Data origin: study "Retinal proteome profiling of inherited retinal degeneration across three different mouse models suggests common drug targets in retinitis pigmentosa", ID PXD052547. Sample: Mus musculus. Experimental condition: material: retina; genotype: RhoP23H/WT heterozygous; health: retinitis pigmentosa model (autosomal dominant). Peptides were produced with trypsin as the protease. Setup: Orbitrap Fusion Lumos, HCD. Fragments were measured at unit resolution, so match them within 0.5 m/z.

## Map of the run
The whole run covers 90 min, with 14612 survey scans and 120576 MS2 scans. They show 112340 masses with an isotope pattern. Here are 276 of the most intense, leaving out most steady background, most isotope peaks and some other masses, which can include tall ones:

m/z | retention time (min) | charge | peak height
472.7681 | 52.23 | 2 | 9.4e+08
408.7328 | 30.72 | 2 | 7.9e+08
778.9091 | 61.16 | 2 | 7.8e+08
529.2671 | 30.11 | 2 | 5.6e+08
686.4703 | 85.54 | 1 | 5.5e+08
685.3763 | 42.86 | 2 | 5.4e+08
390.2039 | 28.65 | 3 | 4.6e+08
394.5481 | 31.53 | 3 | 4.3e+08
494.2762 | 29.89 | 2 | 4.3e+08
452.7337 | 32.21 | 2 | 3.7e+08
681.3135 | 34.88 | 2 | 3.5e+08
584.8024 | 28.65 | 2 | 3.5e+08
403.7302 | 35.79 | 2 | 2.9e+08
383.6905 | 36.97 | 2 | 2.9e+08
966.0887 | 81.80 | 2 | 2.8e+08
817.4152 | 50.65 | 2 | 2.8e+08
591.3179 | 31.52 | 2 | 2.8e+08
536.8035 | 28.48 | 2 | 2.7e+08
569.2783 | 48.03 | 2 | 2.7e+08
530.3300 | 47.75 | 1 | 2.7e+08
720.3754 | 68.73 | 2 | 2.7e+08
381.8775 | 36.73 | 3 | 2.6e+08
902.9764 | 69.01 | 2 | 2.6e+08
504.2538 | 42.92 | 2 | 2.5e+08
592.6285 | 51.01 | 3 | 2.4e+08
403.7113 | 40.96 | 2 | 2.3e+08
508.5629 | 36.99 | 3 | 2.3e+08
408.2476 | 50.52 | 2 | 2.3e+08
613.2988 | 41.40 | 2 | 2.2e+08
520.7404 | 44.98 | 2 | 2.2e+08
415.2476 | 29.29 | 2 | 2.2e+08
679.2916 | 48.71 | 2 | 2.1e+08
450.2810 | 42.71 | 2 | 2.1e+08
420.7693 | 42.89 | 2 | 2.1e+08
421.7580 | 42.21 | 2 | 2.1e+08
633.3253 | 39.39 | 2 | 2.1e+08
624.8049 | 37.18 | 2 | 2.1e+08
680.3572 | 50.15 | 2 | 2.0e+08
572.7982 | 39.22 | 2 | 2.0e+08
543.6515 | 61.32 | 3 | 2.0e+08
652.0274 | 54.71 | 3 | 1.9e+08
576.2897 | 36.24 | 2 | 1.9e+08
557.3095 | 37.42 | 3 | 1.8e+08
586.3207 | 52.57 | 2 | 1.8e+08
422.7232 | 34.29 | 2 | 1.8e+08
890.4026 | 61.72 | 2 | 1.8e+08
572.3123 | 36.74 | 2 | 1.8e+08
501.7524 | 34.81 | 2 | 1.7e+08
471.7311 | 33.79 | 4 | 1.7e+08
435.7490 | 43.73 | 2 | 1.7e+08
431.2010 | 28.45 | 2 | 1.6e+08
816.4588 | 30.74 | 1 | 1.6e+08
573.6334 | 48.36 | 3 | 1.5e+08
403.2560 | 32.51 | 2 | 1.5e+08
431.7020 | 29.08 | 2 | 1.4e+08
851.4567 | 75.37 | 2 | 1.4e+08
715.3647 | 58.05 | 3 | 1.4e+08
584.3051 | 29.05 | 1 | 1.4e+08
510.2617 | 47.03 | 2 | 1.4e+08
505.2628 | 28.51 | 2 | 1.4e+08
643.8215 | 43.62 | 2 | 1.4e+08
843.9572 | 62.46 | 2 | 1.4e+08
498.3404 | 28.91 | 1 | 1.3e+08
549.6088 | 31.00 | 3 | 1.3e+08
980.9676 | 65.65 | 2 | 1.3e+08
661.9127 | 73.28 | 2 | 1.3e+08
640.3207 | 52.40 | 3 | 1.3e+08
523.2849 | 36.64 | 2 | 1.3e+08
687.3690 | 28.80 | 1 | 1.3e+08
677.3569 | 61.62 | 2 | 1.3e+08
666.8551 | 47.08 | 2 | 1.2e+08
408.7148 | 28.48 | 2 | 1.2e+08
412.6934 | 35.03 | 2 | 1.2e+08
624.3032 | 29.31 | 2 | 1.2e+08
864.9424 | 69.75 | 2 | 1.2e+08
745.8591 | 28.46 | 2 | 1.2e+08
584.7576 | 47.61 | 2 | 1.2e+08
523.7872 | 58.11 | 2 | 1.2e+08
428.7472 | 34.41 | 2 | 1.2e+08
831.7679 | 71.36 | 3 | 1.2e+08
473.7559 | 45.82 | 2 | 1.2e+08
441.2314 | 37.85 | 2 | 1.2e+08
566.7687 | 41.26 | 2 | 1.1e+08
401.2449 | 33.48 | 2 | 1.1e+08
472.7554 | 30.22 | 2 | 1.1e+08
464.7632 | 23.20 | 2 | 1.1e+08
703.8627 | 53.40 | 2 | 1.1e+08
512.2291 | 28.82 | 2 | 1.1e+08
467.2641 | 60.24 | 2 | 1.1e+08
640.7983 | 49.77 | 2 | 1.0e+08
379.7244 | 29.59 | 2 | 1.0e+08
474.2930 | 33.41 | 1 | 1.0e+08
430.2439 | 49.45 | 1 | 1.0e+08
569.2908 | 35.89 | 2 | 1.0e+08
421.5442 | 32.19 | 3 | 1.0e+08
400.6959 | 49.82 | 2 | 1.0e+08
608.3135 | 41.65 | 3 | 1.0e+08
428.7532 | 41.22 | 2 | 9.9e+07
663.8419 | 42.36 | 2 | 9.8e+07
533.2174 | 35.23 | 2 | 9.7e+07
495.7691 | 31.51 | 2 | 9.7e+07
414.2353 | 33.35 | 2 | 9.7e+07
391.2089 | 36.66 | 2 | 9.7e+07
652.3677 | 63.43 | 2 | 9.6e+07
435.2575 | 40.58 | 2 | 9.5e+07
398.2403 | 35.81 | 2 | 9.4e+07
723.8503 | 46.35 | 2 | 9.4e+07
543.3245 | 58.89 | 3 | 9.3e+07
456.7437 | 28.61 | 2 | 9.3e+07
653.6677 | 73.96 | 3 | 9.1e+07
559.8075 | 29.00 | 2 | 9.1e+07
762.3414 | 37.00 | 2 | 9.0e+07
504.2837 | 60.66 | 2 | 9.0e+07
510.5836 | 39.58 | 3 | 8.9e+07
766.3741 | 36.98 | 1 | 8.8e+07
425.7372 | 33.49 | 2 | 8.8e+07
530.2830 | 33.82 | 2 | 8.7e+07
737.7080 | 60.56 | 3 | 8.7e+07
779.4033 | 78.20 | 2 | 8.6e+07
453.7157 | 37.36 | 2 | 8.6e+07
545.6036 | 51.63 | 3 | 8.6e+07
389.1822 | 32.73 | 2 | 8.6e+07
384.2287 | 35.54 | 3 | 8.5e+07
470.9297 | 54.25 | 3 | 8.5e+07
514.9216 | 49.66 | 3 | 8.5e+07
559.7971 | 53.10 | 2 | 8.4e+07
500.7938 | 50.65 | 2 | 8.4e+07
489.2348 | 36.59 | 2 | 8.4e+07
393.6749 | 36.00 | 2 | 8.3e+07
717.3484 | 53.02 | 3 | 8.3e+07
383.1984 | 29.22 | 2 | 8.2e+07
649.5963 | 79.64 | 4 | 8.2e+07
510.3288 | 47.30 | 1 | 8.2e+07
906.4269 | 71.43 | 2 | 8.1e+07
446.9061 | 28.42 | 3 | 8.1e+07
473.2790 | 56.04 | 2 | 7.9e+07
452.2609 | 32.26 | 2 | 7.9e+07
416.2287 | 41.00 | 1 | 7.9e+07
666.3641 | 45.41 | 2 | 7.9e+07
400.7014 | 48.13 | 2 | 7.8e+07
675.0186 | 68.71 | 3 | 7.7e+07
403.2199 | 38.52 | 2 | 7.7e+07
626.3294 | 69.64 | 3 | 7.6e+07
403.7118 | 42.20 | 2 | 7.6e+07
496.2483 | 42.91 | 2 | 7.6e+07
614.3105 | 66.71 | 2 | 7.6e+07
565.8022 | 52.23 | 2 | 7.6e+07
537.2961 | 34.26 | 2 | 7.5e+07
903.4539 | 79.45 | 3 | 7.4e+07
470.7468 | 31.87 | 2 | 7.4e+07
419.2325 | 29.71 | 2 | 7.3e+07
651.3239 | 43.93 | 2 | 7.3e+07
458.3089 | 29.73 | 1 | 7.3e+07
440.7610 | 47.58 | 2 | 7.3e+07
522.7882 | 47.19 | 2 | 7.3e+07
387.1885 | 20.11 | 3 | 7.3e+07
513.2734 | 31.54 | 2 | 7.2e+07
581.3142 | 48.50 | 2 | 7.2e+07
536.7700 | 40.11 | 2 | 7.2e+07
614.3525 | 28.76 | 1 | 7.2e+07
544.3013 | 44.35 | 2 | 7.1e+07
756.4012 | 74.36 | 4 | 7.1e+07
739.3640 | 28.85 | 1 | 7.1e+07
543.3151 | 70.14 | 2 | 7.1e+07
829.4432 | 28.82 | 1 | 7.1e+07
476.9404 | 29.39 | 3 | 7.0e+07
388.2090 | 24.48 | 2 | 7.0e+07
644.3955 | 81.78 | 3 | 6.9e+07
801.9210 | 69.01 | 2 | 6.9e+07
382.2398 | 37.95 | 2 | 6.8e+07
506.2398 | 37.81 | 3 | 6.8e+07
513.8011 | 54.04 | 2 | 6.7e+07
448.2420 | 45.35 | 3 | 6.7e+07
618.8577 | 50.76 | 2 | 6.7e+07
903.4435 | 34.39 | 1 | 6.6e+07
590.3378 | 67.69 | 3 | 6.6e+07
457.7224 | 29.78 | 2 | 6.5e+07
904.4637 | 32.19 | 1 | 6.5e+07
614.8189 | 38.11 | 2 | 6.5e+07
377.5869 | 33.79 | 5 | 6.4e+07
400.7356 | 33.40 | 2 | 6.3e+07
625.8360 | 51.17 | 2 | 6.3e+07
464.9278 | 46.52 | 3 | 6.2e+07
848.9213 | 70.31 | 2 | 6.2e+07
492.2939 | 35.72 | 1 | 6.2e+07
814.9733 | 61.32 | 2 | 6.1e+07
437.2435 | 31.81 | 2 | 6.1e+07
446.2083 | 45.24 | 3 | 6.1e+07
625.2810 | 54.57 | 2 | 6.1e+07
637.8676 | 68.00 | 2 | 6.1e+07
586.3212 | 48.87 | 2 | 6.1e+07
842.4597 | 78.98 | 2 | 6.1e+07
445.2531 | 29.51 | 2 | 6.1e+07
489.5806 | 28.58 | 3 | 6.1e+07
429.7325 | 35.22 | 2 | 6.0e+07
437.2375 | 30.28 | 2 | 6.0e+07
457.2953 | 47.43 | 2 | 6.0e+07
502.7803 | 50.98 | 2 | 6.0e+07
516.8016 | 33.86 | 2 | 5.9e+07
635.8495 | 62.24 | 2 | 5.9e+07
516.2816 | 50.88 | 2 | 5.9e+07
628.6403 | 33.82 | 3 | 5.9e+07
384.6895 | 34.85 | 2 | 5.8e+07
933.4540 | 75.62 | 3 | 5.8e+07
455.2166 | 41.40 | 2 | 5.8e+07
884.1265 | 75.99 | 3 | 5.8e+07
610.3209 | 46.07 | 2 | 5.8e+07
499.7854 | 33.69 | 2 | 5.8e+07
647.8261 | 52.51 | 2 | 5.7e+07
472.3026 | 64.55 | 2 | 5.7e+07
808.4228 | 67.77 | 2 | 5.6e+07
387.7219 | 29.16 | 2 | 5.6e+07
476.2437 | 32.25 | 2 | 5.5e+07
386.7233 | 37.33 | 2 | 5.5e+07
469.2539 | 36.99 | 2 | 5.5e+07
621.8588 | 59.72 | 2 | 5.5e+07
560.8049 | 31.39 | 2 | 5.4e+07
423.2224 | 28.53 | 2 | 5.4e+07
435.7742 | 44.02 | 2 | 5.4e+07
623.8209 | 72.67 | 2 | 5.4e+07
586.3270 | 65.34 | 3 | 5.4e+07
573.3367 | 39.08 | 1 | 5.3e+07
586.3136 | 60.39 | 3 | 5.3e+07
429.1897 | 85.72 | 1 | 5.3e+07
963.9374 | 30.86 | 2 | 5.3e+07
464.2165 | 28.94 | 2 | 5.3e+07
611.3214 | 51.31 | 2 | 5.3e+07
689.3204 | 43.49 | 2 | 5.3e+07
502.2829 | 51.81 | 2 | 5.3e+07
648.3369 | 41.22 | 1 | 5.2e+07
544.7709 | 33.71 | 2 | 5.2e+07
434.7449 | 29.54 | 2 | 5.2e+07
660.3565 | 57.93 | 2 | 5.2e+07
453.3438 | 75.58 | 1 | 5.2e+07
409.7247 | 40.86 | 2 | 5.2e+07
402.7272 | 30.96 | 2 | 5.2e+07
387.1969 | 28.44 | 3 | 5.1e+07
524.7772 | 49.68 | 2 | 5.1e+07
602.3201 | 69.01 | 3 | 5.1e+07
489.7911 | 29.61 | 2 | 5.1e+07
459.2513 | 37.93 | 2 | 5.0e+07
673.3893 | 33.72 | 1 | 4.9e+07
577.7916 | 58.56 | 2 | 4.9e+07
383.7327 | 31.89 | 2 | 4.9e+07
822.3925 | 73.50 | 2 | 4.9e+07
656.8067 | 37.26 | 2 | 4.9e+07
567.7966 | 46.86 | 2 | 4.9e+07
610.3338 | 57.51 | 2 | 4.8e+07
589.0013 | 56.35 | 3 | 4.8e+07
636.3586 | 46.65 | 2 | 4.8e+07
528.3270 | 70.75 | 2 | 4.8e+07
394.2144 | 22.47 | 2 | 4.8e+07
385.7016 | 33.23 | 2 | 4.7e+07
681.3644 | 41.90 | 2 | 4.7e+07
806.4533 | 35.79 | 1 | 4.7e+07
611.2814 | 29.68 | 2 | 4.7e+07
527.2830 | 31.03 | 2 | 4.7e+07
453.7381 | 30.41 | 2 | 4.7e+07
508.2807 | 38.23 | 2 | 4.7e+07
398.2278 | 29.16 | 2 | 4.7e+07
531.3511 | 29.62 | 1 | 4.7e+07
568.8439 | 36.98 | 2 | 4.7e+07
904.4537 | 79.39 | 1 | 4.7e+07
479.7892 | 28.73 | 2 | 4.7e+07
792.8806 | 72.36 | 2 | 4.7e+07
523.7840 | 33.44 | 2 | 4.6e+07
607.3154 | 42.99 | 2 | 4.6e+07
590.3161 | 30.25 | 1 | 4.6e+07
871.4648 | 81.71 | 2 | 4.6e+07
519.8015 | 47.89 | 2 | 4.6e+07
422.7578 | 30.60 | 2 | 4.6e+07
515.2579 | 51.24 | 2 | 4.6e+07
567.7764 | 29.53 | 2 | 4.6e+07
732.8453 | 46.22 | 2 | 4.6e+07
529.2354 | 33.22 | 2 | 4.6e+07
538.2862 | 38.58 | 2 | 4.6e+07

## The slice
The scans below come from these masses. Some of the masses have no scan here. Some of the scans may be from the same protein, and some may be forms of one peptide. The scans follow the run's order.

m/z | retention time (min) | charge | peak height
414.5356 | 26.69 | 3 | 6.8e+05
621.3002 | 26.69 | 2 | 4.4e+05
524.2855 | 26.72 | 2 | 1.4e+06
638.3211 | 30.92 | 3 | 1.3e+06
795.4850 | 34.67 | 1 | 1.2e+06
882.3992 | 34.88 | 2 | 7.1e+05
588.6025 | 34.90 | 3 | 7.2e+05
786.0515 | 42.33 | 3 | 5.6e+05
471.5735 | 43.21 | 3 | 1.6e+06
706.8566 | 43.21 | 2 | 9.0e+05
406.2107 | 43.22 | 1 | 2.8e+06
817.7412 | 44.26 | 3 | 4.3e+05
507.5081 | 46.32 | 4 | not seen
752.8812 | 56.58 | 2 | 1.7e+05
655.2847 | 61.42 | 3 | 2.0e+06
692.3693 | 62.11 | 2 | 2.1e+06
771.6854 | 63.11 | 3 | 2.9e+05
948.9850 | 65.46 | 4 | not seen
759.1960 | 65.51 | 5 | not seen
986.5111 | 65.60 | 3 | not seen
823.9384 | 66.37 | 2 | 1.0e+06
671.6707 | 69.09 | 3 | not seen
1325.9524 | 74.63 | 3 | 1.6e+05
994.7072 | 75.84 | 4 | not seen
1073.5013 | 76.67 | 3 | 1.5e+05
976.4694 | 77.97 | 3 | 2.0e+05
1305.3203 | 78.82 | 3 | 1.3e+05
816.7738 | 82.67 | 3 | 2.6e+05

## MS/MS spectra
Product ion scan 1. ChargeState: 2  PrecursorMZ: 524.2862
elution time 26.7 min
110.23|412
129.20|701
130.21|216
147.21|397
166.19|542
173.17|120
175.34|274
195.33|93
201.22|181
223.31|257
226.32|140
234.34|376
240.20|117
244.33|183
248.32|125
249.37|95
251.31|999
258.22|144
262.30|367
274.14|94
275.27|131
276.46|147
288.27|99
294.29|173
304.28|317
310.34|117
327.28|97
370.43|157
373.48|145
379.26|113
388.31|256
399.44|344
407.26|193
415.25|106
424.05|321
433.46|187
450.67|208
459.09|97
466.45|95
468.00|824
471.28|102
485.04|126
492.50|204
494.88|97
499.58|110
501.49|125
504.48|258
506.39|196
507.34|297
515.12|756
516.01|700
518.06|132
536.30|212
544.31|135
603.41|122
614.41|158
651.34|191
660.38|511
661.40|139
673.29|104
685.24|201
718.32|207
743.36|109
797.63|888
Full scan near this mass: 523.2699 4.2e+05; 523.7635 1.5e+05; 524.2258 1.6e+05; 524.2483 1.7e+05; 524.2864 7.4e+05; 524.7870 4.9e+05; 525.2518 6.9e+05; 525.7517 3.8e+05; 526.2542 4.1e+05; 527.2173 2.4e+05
Top candidate: IHHGVIEDK
Posterior probability: 0.99
Protein: Interphotoreceptor matrix proteoglycan 1 (Impg1, Q8R1W8)
What each peak is: 110.23: Imm-H, 129.20: y1-H2O, 147.21: y1, 223.31: a2, 251.31: b2, 262.30: y2, 370.43: b3-H2O, 388.31: b3, 399.44: y7++, 468.00: y8++, 504.48: y4, 515.12: prec-H2O++, 603.41: y5, 660.38: y6, 661.40: y6 isotope, 797.63: y7

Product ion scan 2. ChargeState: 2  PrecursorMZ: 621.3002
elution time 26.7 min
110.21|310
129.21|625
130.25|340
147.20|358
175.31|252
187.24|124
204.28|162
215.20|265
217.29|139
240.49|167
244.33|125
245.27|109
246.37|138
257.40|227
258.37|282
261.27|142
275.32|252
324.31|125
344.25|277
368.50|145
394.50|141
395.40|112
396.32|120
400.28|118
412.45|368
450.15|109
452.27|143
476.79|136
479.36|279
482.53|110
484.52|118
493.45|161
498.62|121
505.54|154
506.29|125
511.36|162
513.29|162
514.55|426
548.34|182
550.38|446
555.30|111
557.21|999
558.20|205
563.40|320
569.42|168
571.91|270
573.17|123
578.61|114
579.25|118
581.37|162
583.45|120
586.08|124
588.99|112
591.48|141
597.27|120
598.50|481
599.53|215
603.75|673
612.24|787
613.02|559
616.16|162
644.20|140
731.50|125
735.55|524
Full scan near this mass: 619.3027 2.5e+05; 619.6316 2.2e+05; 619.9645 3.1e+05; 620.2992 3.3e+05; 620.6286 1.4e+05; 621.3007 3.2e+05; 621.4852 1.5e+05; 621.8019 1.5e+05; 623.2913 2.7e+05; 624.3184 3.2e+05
Top candidate: VDEYHSVHQK
Posterior probability: 0.99
Protein: BBSome complex member BBS2 (Bbs2, Q9CWF6)
What each peak is: 110.21: Imm-H, 129.21: y1-H2O, 147.20: y1, 187.24: a2, 215.20: b2, 275.32: y2, 344.25: b3, 368.50: y6++, 412.45: y3, 479.36: a4, 493.45: y4-H2O, 511.36: y4, 514.55: y8++, 571.91: y9++, 598.50: y5, 599.53: y5 isotope, 612.24: prec-H2O++, 731.50: b6, 735.55: y6

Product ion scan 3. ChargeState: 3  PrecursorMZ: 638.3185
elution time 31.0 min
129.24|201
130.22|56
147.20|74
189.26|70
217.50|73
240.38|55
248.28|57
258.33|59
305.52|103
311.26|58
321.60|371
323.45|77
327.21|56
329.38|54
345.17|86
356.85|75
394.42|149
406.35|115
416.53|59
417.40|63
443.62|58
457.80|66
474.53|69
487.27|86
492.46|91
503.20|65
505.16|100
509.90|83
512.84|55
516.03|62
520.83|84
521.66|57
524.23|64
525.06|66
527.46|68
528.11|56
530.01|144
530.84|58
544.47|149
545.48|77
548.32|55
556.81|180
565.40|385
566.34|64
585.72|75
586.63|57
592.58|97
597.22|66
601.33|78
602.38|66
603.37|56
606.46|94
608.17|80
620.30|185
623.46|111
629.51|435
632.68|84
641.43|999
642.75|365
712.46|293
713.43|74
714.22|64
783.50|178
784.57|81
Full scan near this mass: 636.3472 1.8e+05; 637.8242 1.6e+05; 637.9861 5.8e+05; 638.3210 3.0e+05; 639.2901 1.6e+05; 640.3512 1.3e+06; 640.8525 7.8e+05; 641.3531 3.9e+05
Top candidate: DTQAEKQEQAAAPGPAATK as its M+1 isotope
Posterior probability: 0.85
Protein: Cell cycle exit and neuronal differentiation protein 1 (Cend1, Q9JKC6)
What each peak is: 129.24: y1-H2O, 147.20: y1, 248.28: y2, 321.60: y7++, 327.21: b3-H2O, 345.17: b3, 487.27: y5, 520.83: b9-H2O++, 530.01: b9++, 544.47: y6, 565.40: b10++, 620.30: y13++, 623.46: y7-H2O, 641.43: y7, 712.46: y8, 783.50: y9

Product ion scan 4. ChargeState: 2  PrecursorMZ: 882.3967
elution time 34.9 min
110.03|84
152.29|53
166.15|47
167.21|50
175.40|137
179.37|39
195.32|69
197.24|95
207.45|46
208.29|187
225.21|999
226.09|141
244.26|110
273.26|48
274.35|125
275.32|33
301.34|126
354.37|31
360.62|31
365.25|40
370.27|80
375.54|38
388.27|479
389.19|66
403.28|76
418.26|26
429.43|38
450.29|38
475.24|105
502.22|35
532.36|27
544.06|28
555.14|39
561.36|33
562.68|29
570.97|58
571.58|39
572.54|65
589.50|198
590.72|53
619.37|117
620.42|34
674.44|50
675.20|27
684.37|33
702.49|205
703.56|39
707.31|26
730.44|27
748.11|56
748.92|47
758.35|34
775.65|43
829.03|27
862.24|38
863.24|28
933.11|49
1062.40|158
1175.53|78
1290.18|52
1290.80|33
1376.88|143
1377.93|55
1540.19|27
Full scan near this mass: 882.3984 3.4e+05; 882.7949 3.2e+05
Top candidate: SHYSNIEANESEEVR
Posterior probability: 0.99
Protein: Calpain small subunit 1 (Capns1, O88456)
What each peak is: 110.03: Imm-H, 175.40: y1, 197.24: a2, 225.21: b2, 274.35: y2, 370.27: b3-H2O, 388.27: b3, 389.19: b3 isotope, 403.28: y3, 475.24: b4, 532.36: y4, 561.36: a5, 589.50: b5, 619.37: y5, 620.42: y5 isotope, 674.44: a6, 684.37: b6-H2O, 702.49: b6, 703.56: b6 isotope, 730.44: y6-H2O, 1062.40: y9, 1175.53: y10, 1376.88: y12, 1377.93: y12 isotope

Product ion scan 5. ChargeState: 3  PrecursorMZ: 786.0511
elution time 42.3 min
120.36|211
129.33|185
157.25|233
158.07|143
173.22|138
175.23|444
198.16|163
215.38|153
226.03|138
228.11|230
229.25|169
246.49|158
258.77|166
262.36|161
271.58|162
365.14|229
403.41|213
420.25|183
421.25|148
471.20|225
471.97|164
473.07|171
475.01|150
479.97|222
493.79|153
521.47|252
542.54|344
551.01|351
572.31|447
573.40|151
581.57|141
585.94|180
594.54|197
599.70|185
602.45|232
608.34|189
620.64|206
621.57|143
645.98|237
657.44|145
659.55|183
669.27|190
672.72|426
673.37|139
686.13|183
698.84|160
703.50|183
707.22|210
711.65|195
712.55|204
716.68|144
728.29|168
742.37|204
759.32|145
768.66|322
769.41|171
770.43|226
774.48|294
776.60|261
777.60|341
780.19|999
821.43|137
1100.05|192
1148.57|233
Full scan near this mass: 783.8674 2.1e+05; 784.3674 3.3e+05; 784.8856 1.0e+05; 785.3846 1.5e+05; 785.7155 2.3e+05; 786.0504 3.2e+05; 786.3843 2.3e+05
Top candidate: RGVSGDREENSFSLNSSISSAR as its M+1 isotope
Posterior probability: 0.80
Close rivals: RGVSGDREEN[+0.9840]SFSLNSSISSAR (0.10)
Protein: Microtubule-associated protein 2 (Map2, P20357)
What each peak is, taking the likeliest candidate: 157.25: b3++ or y1-H2O, 175.23: y1, 228.11: y2-H2O, 420.25: y4, 493.79: b9++, 551.01: b10++, 572.31: b6, 573.40: b6 isotope, 594.54: b11++, 711.65: b13++, 728.29: b7, 780.19: prec-H2O+++, 821.43: y8, 1100.05: y21++

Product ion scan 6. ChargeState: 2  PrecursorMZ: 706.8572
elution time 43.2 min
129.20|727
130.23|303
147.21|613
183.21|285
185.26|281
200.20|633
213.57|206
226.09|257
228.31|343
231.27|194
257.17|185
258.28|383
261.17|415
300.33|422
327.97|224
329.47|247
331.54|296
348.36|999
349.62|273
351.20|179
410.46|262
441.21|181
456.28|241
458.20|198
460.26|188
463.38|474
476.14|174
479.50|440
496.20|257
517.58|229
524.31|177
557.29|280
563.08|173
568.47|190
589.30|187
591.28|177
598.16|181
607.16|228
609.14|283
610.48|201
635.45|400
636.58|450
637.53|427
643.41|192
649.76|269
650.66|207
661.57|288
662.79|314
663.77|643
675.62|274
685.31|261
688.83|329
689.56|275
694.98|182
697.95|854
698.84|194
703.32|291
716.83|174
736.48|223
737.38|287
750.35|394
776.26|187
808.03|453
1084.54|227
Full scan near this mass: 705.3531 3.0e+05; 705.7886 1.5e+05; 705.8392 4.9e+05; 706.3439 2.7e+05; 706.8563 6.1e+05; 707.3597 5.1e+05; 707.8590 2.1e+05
Top candidate: SPDSHLLSLDSNK
Posterior probability: 0.99
Protein: Interphotoreceptor matrix proteoglycan 1 (Impg1, Q8R1W8)
What each peak is: 129.20: y1-H2O, 147.21: y1, 185.26: b2, 261.17: y2, 300.33: b3, 348.36: y3, 463.38: y4, 476.14: b9++, 524.31: b5, 663.77: y12++ or y6, 697.95: prec-H2O++, 750.35: b7

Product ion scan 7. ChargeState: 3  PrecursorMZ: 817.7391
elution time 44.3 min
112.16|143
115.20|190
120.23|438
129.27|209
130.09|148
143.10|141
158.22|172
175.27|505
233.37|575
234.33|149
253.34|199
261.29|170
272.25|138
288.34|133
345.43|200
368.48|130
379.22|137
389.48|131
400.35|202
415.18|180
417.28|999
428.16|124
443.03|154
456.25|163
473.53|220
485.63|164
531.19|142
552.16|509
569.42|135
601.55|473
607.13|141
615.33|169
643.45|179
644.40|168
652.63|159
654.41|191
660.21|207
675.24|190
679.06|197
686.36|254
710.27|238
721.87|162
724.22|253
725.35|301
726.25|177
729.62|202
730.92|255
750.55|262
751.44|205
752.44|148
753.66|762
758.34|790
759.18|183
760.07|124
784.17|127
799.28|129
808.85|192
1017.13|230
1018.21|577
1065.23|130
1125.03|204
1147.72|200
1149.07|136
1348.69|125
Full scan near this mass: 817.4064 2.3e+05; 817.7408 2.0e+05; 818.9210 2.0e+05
Top candidate: FLRPEDSTRPSC[+57.0215]FQQQQGLR as its M+1 isotope
Posterior probability: 0.75
Close rivals: FLRPEDSTRPSC[+57.0215]FQ[+0.9840]QQQGLR (0.05)
Protein: Phosphoribosylformylglycinamidine synthase (Pfas, Q5SUR0), if the peptide is right
What each peak is, taking the likeliest candidate: 120.23: Imm-F, 175.27: y1, 233.37: a2, 261.29: b2, 288.34: y2, 345.43: y3, 389.48: a3, 417.28: b3, 473.53: y4, 552.16: b9++, 601.55: y5, 643.45: b5, 675.24: y11++, 679.06: y17+++, 724.22: b12++, 729.62: y6, 730.92: y18+++, 1147.72: y9-NH3, 1348.69: y11

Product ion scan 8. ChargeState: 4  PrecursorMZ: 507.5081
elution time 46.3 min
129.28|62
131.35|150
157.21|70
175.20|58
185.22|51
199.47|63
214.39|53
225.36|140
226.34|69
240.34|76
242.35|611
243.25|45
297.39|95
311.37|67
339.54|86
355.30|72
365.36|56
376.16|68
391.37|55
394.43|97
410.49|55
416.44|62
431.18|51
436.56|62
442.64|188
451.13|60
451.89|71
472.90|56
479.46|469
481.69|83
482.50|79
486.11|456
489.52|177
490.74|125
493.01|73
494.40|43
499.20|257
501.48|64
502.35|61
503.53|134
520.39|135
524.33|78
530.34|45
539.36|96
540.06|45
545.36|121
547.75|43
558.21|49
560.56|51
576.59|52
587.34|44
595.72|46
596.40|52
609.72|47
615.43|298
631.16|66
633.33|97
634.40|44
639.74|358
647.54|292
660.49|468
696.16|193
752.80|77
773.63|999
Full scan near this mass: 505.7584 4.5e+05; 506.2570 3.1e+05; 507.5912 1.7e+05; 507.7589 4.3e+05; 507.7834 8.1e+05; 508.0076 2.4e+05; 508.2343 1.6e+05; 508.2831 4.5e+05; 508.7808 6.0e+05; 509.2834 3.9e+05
Top candidate: SPDSHLLSLDSNKIESER
Posterior probability: 0.99
Protein: Interphotoreceptor matrix proteoglycan 1 (Impg1, Q8R1W8)
What each peak is: 175.20: y1, 185.22: b2, 481.69: y8++, 520.39: y4, 539.36: y9++, 615.43: y5-H2O or y16+++, 633.33: y5, 634.40: y5 isotope, 639.74: y11++, 647.54: y17+++, 696.16: y12++

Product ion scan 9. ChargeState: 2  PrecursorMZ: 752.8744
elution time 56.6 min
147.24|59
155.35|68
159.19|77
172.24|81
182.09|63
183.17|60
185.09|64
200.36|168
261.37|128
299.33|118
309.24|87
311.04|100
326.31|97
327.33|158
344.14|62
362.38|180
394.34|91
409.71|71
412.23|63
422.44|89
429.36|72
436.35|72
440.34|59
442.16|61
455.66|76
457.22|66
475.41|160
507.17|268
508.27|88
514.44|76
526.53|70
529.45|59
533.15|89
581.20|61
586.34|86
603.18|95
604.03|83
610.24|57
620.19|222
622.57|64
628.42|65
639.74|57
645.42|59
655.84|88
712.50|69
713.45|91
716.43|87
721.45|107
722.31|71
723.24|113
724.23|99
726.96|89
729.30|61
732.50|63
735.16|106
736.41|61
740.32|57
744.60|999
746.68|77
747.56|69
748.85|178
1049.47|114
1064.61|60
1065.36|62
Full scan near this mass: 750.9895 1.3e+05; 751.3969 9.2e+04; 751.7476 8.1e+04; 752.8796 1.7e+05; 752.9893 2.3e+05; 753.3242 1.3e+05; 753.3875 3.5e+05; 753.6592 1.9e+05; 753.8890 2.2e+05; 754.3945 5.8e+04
Top candidate: [-17.0265]-QAGSISM[+15.9949]DLQLTNK
Posterior probability: 0.99
Protein: AP-1 complex subunit beta-1 (Ap1b1, O35643)
What each peak is: 147.24: y1, 155.35: a2, 261.37: y2, 299.33: a4, 309.24: b4-H2O, 327.33: b4, 362.38: y3, 412.23: a5, 422.44: b5-H2O, 440.34: b5, 475.41: y4, 716.43: y6

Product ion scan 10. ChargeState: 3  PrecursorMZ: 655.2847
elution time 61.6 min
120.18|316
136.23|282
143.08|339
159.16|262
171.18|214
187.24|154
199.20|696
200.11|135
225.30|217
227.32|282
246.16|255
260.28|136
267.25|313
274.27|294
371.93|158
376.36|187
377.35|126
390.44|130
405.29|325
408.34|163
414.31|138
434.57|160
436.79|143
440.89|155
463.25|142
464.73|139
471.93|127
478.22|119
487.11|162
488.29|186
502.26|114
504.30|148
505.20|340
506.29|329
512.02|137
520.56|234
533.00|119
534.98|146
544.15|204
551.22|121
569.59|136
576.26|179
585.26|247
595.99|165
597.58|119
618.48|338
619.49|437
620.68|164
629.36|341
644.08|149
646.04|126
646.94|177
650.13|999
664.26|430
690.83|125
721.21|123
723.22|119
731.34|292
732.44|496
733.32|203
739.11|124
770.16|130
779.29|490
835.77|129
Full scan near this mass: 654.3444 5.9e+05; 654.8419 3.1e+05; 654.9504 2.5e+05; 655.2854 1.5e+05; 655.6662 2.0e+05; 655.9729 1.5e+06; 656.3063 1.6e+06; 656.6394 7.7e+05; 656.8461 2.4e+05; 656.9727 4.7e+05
Top candidate: SSC[+57.0215]C[+57.0215]GMLEDGKKFDSSR
Posterior probability: 0.90
Protein: a variant or close relative of Peptidyl-prolyl cis-trans isomerase FKBP1A (Fkbp1a, P26883)
What each peak is: 120.18: Imm-F, 463.25: b8++ or y8++, 520.56: y9++ or b9++, 597.58: y15+++ or b16+++

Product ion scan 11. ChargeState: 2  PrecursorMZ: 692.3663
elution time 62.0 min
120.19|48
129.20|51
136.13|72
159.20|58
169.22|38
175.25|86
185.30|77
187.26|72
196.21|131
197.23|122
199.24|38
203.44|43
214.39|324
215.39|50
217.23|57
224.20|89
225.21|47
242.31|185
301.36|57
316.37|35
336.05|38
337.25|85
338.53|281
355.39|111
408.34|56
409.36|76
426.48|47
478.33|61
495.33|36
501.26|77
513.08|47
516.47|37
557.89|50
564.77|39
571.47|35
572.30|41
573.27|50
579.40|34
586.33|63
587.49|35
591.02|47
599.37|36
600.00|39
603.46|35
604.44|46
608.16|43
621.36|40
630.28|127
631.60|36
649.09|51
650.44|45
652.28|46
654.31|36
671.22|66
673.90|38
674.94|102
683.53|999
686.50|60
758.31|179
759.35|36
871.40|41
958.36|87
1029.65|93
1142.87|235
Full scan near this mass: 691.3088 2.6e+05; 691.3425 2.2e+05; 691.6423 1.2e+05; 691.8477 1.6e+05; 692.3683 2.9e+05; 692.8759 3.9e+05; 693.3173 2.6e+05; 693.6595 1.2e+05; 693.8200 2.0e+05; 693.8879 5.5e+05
Top candidate: QILASLQEYYR
Posterior probability: 0.99
Protein: Interphotoreceptor matrix proteoglycan 1 (Impg1, Q8R1W8)
What each peak is: 136.13: Imm-Y, 175.25: y1, 214.39: a2, 224.20: b2-H2O, 242.31: b2, 337.25: b3-H2O, 338.53: y2 or b3-NH3, 355.39: b3, 408.34: b4-H2O, 409.36: b4-NH3, 426.48: b4, 495.33: b5-H2O, 501.26: y3, 630.28: y4, 683.53: prec-H2O++, 758.31: y5, 759.35: y5 isotope, 958.36: y7, 1029.65: y8, 1142.87: y9

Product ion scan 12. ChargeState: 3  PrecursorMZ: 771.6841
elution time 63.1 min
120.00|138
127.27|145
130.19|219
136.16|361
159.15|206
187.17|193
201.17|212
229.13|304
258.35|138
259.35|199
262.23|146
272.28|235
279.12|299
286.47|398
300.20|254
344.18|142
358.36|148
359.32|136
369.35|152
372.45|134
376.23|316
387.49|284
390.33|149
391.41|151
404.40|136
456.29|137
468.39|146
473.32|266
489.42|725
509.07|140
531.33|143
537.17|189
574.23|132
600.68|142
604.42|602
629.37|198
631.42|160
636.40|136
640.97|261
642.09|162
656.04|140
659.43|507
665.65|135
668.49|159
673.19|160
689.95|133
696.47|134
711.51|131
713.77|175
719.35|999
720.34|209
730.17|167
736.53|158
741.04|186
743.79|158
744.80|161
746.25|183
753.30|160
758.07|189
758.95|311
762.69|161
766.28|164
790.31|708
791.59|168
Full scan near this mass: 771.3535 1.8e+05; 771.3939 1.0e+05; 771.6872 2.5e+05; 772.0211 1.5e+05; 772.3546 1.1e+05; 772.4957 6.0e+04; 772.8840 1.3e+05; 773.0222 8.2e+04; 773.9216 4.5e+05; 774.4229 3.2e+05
Top candidate: VWTSGQVEEYDLDADDINSR as its M+1 isotope
Posterior probability: 0.90
Protein: Aquaporin-1 (Aqp1, Q02013)
What each peak is: 136.16: Imm-Y, 159.15: Imm-W, 258.35: a2, 262.23: y2, 286.47: b2, 376.23: y3, 456.29: b4-H2O, 489.42: y4, 531.33: b5, 604.42: y5, 659.43: b6, 719.35: y6, 720.34: y6 isotope, 790.31: y7

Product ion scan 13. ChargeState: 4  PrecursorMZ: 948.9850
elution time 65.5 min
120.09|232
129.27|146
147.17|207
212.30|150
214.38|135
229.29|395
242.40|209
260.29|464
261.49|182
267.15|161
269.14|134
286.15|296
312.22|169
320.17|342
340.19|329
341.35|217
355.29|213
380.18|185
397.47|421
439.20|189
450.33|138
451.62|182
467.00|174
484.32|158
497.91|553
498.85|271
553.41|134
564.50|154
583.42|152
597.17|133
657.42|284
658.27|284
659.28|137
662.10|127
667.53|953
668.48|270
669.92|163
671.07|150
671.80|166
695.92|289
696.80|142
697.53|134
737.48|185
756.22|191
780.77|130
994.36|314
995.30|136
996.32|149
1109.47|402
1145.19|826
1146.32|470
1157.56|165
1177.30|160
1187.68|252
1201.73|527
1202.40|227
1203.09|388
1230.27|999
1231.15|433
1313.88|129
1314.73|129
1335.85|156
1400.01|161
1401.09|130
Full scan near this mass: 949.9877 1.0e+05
Top candidate: GDFFPPERPQQLPHGLGGIGMGLGPGGQPIDANHLSK as its M+1 isotope
Posterior probability: 0.90
Protein: Heterogeneous nuclear ribonucleoprotein M (Hnrnpm, Q9D0E1)
What each peak is: 120.09: Imm-F, 147.17: y1, 320.17: b3, 439.20: a4, 467.00: b4, 484.32: y4, 497.91: y9++, 667.53: y13++, 695.92: y14++, 994.36: y9, 995.30: y9 isotope, 1109.47: y33+++, 1145.19: b22++, 1201.73: b23++, 1230.27: b24++, 1335.85: b27++, 1400.01: b28++

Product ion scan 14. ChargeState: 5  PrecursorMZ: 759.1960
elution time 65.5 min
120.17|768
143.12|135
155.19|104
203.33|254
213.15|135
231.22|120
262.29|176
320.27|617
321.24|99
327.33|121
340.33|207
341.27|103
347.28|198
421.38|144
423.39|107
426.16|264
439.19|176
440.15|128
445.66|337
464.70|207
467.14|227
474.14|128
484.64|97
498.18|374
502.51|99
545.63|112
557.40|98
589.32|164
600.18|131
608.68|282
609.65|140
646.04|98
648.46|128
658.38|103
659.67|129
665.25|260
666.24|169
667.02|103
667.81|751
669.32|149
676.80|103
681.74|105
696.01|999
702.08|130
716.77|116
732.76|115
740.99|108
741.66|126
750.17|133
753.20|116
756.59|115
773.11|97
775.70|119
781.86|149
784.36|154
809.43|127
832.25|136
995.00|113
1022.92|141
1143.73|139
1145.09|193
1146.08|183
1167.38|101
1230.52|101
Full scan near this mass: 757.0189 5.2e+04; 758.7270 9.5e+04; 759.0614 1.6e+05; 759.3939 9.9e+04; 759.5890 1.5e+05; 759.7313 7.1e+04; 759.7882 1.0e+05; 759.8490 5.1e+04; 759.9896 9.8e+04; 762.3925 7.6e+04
Top candidate: GDFFPPERPQQLPHGLGGIGMGLGPGGQPIDANHLSK
Posterior probability: 0.90
Protein: Heterogeneous nuclear ribonucleoprotein M (Hnrnpm, Q9D0E1)
What each peak is: 120.17: Imm-F, 320.27: b3, 347.28: y3, 439.19: a4, 467.14: b4, 498.18: y9++, 667.81: y13++, 669.32: y6, 696.01: y14++, 784.36: y7, 1145.09: b22++

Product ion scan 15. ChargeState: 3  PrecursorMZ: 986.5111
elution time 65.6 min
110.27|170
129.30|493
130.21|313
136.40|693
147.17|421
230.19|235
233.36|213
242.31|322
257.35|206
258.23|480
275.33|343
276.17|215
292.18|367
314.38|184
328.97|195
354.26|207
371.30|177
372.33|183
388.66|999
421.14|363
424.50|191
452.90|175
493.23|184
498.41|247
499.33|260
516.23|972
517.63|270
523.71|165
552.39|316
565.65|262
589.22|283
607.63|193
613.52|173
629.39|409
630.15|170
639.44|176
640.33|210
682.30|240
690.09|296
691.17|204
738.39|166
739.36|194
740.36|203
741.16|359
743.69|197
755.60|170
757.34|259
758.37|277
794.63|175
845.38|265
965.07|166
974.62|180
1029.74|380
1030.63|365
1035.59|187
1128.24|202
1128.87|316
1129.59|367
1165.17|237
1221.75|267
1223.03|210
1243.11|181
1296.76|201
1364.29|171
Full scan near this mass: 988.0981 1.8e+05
Top candidate: FKAELTNSGSPYYQELVGQSQ[+0.9840]LQLQK
Posterior probability: 0.55
Close rivals: FKAELTNSGSPYYQELVGQSQLQLQK as its M+1 isotope (0.20); FKAELTNSGSPYYQELVGQ[+0.9840]SQLQLQK (0.15)
Protein: Interphotoreceptor matrix proteoglycan 1 (Impg1, Q8R1W8)
What each peak is, taking the likeliest candidate: 147.17: y1, 258.23: b2-H2O or y2-NH3, 275.33: y2, 499.33: y4-NH3, 516.23: y4, 589.22: b5, 629.39: y5, 740.36: y6-H2O, 758.37: y6, 845.38: y7, 1035.59: b10, 1129.59: y10, 1165.17: b21++, 1221.75: b22++

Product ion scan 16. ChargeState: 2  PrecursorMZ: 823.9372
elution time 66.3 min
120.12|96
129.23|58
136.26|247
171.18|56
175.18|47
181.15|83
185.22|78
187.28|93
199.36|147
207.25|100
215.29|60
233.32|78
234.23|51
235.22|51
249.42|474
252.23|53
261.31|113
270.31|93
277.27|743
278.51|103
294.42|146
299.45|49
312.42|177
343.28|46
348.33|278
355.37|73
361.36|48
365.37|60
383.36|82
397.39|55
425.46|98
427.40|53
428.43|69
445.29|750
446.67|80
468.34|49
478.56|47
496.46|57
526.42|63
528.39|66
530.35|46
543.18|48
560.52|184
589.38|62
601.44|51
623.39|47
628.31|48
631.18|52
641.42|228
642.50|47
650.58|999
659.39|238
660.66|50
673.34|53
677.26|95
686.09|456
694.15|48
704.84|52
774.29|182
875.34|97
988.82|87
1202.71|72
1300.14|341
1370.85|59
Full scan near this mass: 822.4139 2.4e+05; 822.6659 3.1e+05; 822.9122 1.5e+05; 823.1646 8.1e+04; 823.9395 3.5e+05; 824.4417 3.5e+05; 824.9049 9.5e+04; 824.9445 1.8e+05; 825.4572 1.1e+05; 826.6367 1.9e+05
Top candidate: YLAPTILTDVDPNSK
Posterior probability: 0.99
Protein: Aldehyde dehydrogenase family 3 member A2 (Aldh3a2, P47740)
What each peak is: 129.23: y1-H2O, 249.42: a2, 277.27: b2, 348.33: y3 or b3, 445.29: y4 or b4, 528.39: b5-H2O, 560.52: y5, 641.42: b6-H2O or y6-H2O, 650.58: y12++, 659.39: y6 or b6, 677.26: y13-H2O++, 686.09: y13++, 774.29: y7, 875.34: y8, 988.82: b9 or y9, 1300.14: y12 or b12, 1370.85: y13

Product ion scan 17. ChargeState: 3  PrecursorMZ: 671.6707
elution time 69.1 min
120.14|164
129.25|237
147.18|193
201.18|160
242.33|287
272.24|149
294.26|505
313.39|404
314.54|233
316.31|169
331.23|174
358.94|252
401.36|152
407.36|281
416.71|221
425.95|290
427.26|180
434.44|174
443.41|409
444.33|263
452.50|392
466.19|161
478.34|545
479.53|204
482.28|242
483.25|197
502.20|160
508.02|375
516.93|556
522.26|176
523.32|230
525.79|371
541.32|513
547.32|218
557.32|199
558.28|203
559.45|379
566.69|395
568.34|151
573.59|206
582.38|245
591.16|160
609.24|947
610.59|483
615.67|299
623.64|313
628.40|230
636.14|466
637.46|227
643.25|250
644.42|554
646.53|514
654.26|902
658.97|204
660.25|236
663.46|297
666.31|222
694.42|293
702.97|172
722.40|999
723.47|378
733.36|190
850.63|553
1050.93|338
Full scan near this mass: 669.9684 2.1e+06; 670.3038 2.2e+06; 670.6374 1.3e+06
Top candidate: KEEDGSSSTEIQLMAIFK
Posterior probability: 0.99
Protein: Interphotoreceptor matrix proteoglycan 1 (Impg1, Q8R1W8)
What each peak is: 120.14: Imm-F, 129.25: y1-H2O, 147.18: y1, 294.26: y2, 407.36: y3, 425.95: y7++, 478.34: y4, 479.53: y4 isotope, 502.20: b4, 516.93: b10-H2O++, 525.79: b10++, 541.32: b5-H2O, 559.45: b5, 582.38: b11++, 609.24: y5, 628.40: b6-H2O, 637.46: b12-H2O++, 646.53: b12++ or b6, 702.97: b13++, 722.40: y6, 723.47: y6 isotope, 733.36: b7, 850.63: y7

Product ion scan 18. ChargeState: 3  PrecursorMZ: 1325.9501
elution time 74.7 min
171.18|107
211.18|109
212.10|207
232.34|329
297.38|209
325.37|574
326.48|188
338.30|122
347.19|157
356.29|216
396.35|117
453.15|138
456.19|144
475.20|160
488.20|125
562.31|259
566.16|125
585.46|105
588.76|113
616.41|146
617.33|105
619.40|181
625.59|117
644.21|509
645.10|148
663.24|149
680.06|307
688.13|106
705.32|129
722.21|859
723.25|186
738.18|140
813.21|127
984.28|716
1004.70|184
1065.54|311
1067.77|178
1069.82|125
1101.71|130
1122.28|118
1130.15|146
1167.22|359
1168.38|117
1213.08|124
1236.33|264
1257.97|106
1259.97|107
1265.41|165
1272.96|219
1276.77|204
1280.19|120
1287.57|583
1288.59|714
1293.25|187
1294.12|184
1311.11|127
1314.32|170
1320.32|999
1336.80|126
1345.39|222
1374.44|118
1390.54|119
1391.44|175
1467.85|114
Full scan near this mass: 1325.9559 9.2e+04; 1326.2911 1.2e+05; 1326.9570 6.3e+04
Top candidate: GLVPLHWADDDGNPTEQYPLNPN[+0.9840]GSPGGIAGIC[+57.0215]SQDGR
Posterior probability: 0.45
Close rivals: GLVPLHWADDDGNPTEQYPLNPNGSPGGIAGIC[+57.0215]SQDGR as its M+1 isotope (0.20); GLVPLHWADDDGNPTEQYPLN[+0.9840]PNGSPGGIAGIC[+57.0215]SQDGR (0.05); GLVPLHWADDDGN[+0.9840]PTEQYPLNPNGSPGGIAGIC[+57.0215]SQDGR (0.05)
Protein: Phosphoribosylformylglycinamidine synthase (Pfas, Q5SUR0), if the peptide is right
What each peak is, taking the likeliest candidate: 171.18: b2, 232.34: y2, 347.19: y3, 475.20: y4, 562.31: y5, 644.21: y13++, 688.13: y14++, 705.32: y6-NH3, 722.21: y6, 723.25: y6 isotope, 984.28: y20++, 1130.15: y22++, 1167.22: b21++, 1236.33: y24-H2O++ or y35+++, 1276.77: b12, 1287.57: y13, 1320.32: prec-H2O+++, 1345.39: b25++, 1390.54: b13

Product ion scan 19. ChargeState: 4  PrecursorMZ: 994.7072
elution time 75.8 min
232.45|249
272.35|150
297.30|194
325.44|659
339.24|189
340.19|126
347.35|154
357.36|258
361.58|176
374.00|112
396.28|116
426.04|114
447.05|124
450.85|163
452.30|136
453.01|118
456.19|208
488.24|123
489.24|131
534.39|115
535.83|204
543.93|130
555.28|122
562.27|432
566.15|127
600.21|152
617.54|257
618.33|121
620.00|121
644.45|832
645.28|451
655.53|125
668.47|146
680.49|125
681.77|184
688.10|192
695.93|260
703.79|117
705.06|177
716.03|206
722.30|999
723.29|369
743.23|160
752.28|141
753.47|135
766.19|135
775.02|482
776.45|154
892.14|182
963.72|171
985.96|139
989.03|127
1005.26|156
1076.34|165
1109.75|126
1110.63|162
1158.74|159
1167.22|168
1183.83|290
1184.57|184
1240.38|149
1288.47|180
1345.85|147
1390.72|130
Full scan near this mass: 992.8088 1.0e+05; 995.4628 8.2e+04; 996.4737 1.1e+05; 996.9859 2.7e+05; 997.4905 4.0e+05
Top candidate: GLVPLHWADDDGNPTEQYPLNPN[+0.9840]GSPGGIAGIC[+57.0215]SQDGR
Posterior probability: 0.65
Close rivals: GLVPLHWADDDGNPTEQYPLN[+0.9840]PNGSPGGIAGIC[+57.0215]SQDGR (0.10); GLVPLHWADDDGNPTEQYPLNPNGSPGGIAGIC[+57.0215]SQDGR as its M+1 isotope (0.05)
Protein: Phosphoribosylformylglycinamidine synthase (Pfas, Q5SUR0)
What each peak is, taking the likeliest candidate: 347.35: y3, 447.05: y8++, 562.27: y5, 617.54: b6, 644.45: y13++, 688.10: y14++, 695.93: b13++, 722.30: y6, 723.29: y6 isotope, 963.72: y9, 1005.26: b18++, 1167.22: b21++, 1390.72: b13

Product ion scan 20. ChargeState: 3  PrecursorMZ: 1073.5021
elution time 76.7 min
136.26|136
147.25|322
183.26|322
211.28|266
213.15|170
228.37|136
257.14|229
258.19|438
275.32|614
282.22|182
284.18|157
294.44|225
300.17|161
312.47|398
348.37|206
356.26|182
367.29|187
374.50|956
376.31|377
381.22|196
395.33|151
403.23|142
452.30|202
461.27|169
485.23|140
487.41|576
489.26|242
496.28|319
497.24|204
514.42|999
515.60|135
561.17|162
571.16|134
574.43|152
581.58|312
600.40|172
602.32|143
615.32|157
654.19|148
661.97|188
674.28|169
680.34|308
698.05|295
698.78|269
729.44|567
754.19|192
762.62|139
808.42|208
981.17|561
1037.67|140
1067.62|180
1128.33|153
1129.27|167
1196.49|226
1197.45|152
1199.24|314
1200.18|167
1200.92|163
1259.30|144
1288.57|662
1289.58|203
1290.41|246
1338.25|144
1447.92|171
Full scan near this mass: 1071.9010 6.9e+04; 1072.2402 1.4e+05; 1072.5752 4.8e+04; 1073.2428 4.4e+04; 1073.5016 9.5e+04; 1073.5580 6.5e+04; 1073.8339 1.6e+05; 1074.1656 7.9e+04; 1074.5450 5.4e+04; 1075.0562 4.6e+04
Top candidate: YMNC[+57.0215]GQTC[+57.0215]IAPDYILC[+57.0215]EASLQNQIVQK as its M+1 isotope
Posterior probability: 0.85
Protein: Aldehyde dehydrogenase family 3 member A2 (Aldh3a2, P47740)
What each peak is: 136.26: Imm-Y, 147.25: y1, 258.19: y2-NH3, 275.32: y2, 374.50: y3, 381.22: a3, 487.41: y4, 615.32: y5, 729.44: y6, 754.19: b6, 981.17: b16++, 1067.62: prec-H2O+++, 1128.33: b9

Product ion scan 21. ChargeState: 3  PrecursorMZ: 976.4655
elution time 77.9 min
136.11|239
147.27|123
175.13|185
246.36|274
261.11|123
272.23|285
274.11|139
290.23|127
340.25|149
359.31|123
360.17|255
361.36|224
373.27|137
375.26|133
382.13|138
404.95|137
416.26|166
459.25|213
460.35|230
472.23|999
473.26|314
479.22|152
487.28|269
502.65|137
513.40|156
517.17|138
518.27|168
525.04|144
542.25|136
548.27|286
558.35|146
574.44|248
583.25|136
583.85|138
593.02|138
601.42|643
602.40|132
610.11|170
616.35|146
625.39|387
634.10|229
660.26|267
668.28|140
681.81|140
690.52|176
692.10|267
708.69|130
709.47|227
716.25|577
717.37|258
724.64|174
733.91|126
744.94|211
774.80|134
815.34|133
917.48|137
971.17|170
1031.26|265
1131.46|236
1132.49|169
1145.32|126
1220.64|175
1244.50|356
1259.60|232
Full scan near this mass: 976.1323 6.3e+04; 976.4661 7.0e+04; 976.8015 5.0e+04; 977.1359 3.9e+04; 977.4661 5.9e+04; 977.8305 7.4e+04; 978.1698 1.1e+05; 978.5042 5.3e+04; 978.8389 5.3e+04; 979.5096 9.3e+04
Top candidate: YPNKYESVIATLC[+57.0215]EN[+0.9840]LDSLDEPEAR
Posterior probability: 0.60
Close rivals: YPNKYESVIATLC[+57.0215]ENLDSLDEPEAR as its M+1 isotope (0.10); YPN[+0.9840]KYESVIATLC[+57.0215]ENLDSLDEPEAR (0.10)
Protein: AP-1 complex subunit beta-1 (Ap1b1, O35643), if the peptide is right
What each peak is, taking the likeliest candidate: 136.11: Imm-Y, 175.13: y1, 261.11: b2, 375.26: y3 or b3, 472.23: y4, 473.26: y4 isotope, 583.25: y5-H2O or b10++, 601.42: y5, 602.40: y5 isotope, 634.10: b11++, 690.52: b12++, 716.25: y6, 717.37: y6 isotope, 774.80: y13++, 917.48: y16++, 1131.46: y20++, 1259.60: y11

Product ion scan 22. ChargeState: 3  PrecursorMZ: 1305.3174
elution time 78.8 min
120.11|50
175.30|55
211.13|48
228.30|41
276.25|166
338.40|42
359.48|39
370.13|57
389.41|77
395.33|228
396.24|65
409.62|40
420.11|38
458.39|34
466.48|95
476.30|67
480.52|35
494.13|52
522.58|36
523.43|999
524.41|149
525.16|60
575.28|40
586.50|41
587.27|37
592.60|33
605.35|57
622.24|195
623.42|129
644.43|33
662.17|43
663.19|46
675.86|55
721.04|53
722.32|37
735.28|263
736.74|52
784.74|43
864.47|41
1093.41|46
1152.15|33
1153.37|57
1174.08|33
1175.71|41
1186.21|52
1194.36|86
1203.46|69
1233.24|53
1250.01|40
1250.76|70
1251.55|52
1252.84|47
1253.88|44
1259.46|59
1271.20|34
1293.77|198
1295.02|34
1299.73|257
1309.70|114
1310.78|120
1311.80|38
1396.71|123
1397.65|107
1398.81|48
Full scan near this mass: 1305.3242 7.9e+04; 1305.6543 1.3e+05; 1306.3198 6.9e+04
Top candidate: FQLSEGPSKPSPLVVQFTSEGSTLSGC[+57.0215]DIELVGAGYR as its M+1 isotope
Posterior probability: 0.85
Protein: SH3-containing GRB2-like protein 3-interacting protein 1 (Sgip1, Q8VD37)
What each peak is: 175.30: y1, 276.25: b2, 338.40: y2, 389.41: b3, 395.33: y3, 396.24: y3 isotope, 458.39: b4-H2O, 466.48: y4, 476.30: b4, 523.43: y5, 524.41: y5 isotope, 622.24: y6, 644.43: b6-H2O, 864.47: y8, 1152.15: b22++, 1174.08: y22++, 1259.46: b24++, 1293.77: b25-H2O++, 1309.70: y12, 1396.71: y13, 1397.65: y13 isotope

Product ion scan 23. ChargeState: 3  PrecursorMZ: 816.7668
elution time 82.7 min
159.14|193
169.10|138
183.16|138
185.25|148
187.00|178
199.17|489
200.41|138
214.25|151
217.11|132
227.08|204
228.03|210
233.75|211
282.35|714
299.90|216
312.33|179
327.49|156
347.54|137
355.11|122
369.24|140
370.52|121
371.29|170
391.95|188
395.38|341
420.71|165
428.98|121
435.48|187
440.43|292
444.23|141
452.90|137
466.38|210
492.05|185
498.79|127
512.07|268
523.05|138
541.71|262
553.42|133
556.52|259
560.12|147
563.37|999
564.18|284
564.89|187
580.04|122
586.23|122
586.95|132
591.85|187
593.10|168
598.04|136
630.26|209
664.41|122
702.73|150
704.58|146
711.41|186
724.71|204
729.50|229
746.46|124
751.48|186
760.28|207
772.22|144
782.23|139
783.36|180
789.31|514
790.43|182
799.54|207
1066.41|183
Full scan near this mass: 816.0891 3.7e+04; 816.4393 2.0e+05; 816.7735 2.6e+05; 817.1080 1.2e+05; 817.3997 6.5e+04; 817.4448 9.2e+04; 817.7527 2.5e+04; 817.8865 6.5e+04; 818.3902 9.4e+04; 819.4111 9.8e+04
Top candidate: ILGGVISAISEAAAQ[+0.9840]YNPEPPPPR
Posterior probability: 0.70
Close rivals: ILGGVISAISEAAAQYN[+0.9840]PEPPPPR (0.15)
Protein: Calpain small subunit 1 (Capns1, O88456)
What each peak is, taking the likeliest candidate: 185.25: y3++, 199.17: a2, 227.08: b2, 282.35: y5++, 369.24: y3, 395.38: y7++, 440.43: b5, 466.38: y4, 553.42: b6, 556.52: b12++, 563.37: y5, 564.18: y5 isotope, 591.85: b13++, 711.41: b8, 789.31: y7, 790.43: y7 isotope, 1066.41: y9

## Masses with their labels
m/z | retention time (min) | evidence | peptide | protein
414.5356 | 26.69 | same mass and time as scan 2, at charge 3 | VDEYHSVHQK | Bbs2
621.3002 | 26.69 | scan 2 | VDEYHSVHQK | Bbs2
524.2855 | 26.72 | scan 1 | IHHGVIEDK | Impg1
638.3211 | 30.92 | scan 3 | DTQAEKQEQAAAPGPAATK as its M+1 isotope | Cend1
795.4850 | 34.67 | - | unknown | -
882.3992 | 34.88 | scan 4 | SHYSNIEANESEEVR | Capns1
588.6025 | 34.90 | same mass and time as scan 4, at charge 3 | SHYSNIEANESEEVR | Capns1
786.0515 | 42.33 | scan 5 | RGVSGDREENSFSLNSSISSAR as its M+1 isotope (modification uncertain) | Map2
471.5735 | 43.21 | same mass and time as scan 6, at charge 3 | SPDSHLLSLDSNK | Impg1
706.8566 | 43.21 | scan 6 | SPDSHLLSLDSNK | Impg1
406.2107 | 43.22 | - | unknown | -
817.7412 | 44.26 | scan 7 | FLRPEDSTRPSC[+57.0215]FQQQQGLR as its M+1 isotope (uncertain) | Pfas, if the peptide is right
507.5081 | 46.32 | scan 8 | SPDSHLLSLDSNKIESER | Impg1
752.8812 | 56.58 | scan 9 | [-17.0265]-QAGSISM[+15.9949]DLQLTNK | Ap1b1
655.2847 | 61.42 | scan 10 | SSC[+57.0215]C[+57.0215]GMLEDGKKFDSSR | a variant or close relative of Fkbp1a
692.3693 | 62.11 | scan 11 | QILASLQEYYR | Impg1
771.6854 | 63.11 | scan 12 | VWTSGQVEEYDLDADDINSR as its M+1 isotope | Aqp1
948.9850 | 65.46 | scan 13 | GDFFPPERPQQLPHGLGGIGMGLGPGGQPIDANHLSK as its M+1 isotope | Hnrnpm
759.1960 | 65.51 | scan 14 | GDFFPPERPQQLPHGLGGIGMGLGPGGQPIDANHLSK | Hnrnpm
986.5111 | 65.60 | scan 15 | FKAELTNSGSPYYQELVGQSQ[+0.9840]LQLQK (modification uncertain) | Impg1
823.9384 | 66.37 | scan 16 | YLAPTILTDVDPNSK | Aldh3a2
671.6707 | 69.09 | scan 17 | KEEDGSSSTEIQLMAIFK | Impg1
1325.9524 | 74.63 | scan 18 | GLVPLHWADDDGNPTEQYPLNPN[+0.9840]GSPGGIAGIC[+57.0215]SQDGR (only a guess) | Pfas, if the peptide is right
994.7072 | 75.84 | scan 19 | GLVPLHWADDDGNPTEQYPLNPN[+0.9840]GSPGGIAGIC[+57.0215]SQDGR (uncertain) | Pfas
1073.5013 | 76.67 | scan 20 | YMNC[+57.0215]GQTC[+57.0215]IAPDYILC[+57.0215]EASLQNQIVQK as its M+1 isotope | Aldh3a2
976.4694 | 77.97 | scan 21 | YPNKYESVIATLC[+57.0215]EN[+0.9840]LDSLDEPEAR (uncertain) | Ap1b1, if the peptide is right
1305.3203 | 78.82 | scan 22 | FQLSEGPSKPSPLVVQFTSEGSTLSGC[+57.0215]DIELVGAGYR as its M+1 isotope | Sgip1
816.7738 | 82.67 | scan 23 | ILGGVISAISEAAAQ[+0.9840]YNPEPPPPR (site uncertain) | Capns1

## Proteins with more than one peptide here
- Scans 1, 6, 8, 11, 15 and 17: 6 peptides of Interphotoreceptor matrix proteoglycan 1 (Impg1, Q8R1W8). These scans cover residues 87-97, 250-275, 295-312 and 320-346 of its 798 residues.
- Scans 4 and 23: 2 peptides of Calpain small subunit 1 (Capns1, O88456). These scans cover residues 61-99 of its 268 residues.
- Scans 16 and 20: 2 peptides of Aldehyde dehydrogenase family 3 member A2 (Aldh3a2, P47740). These scans cover residues 234-260 and 312-326 of its 484 residues.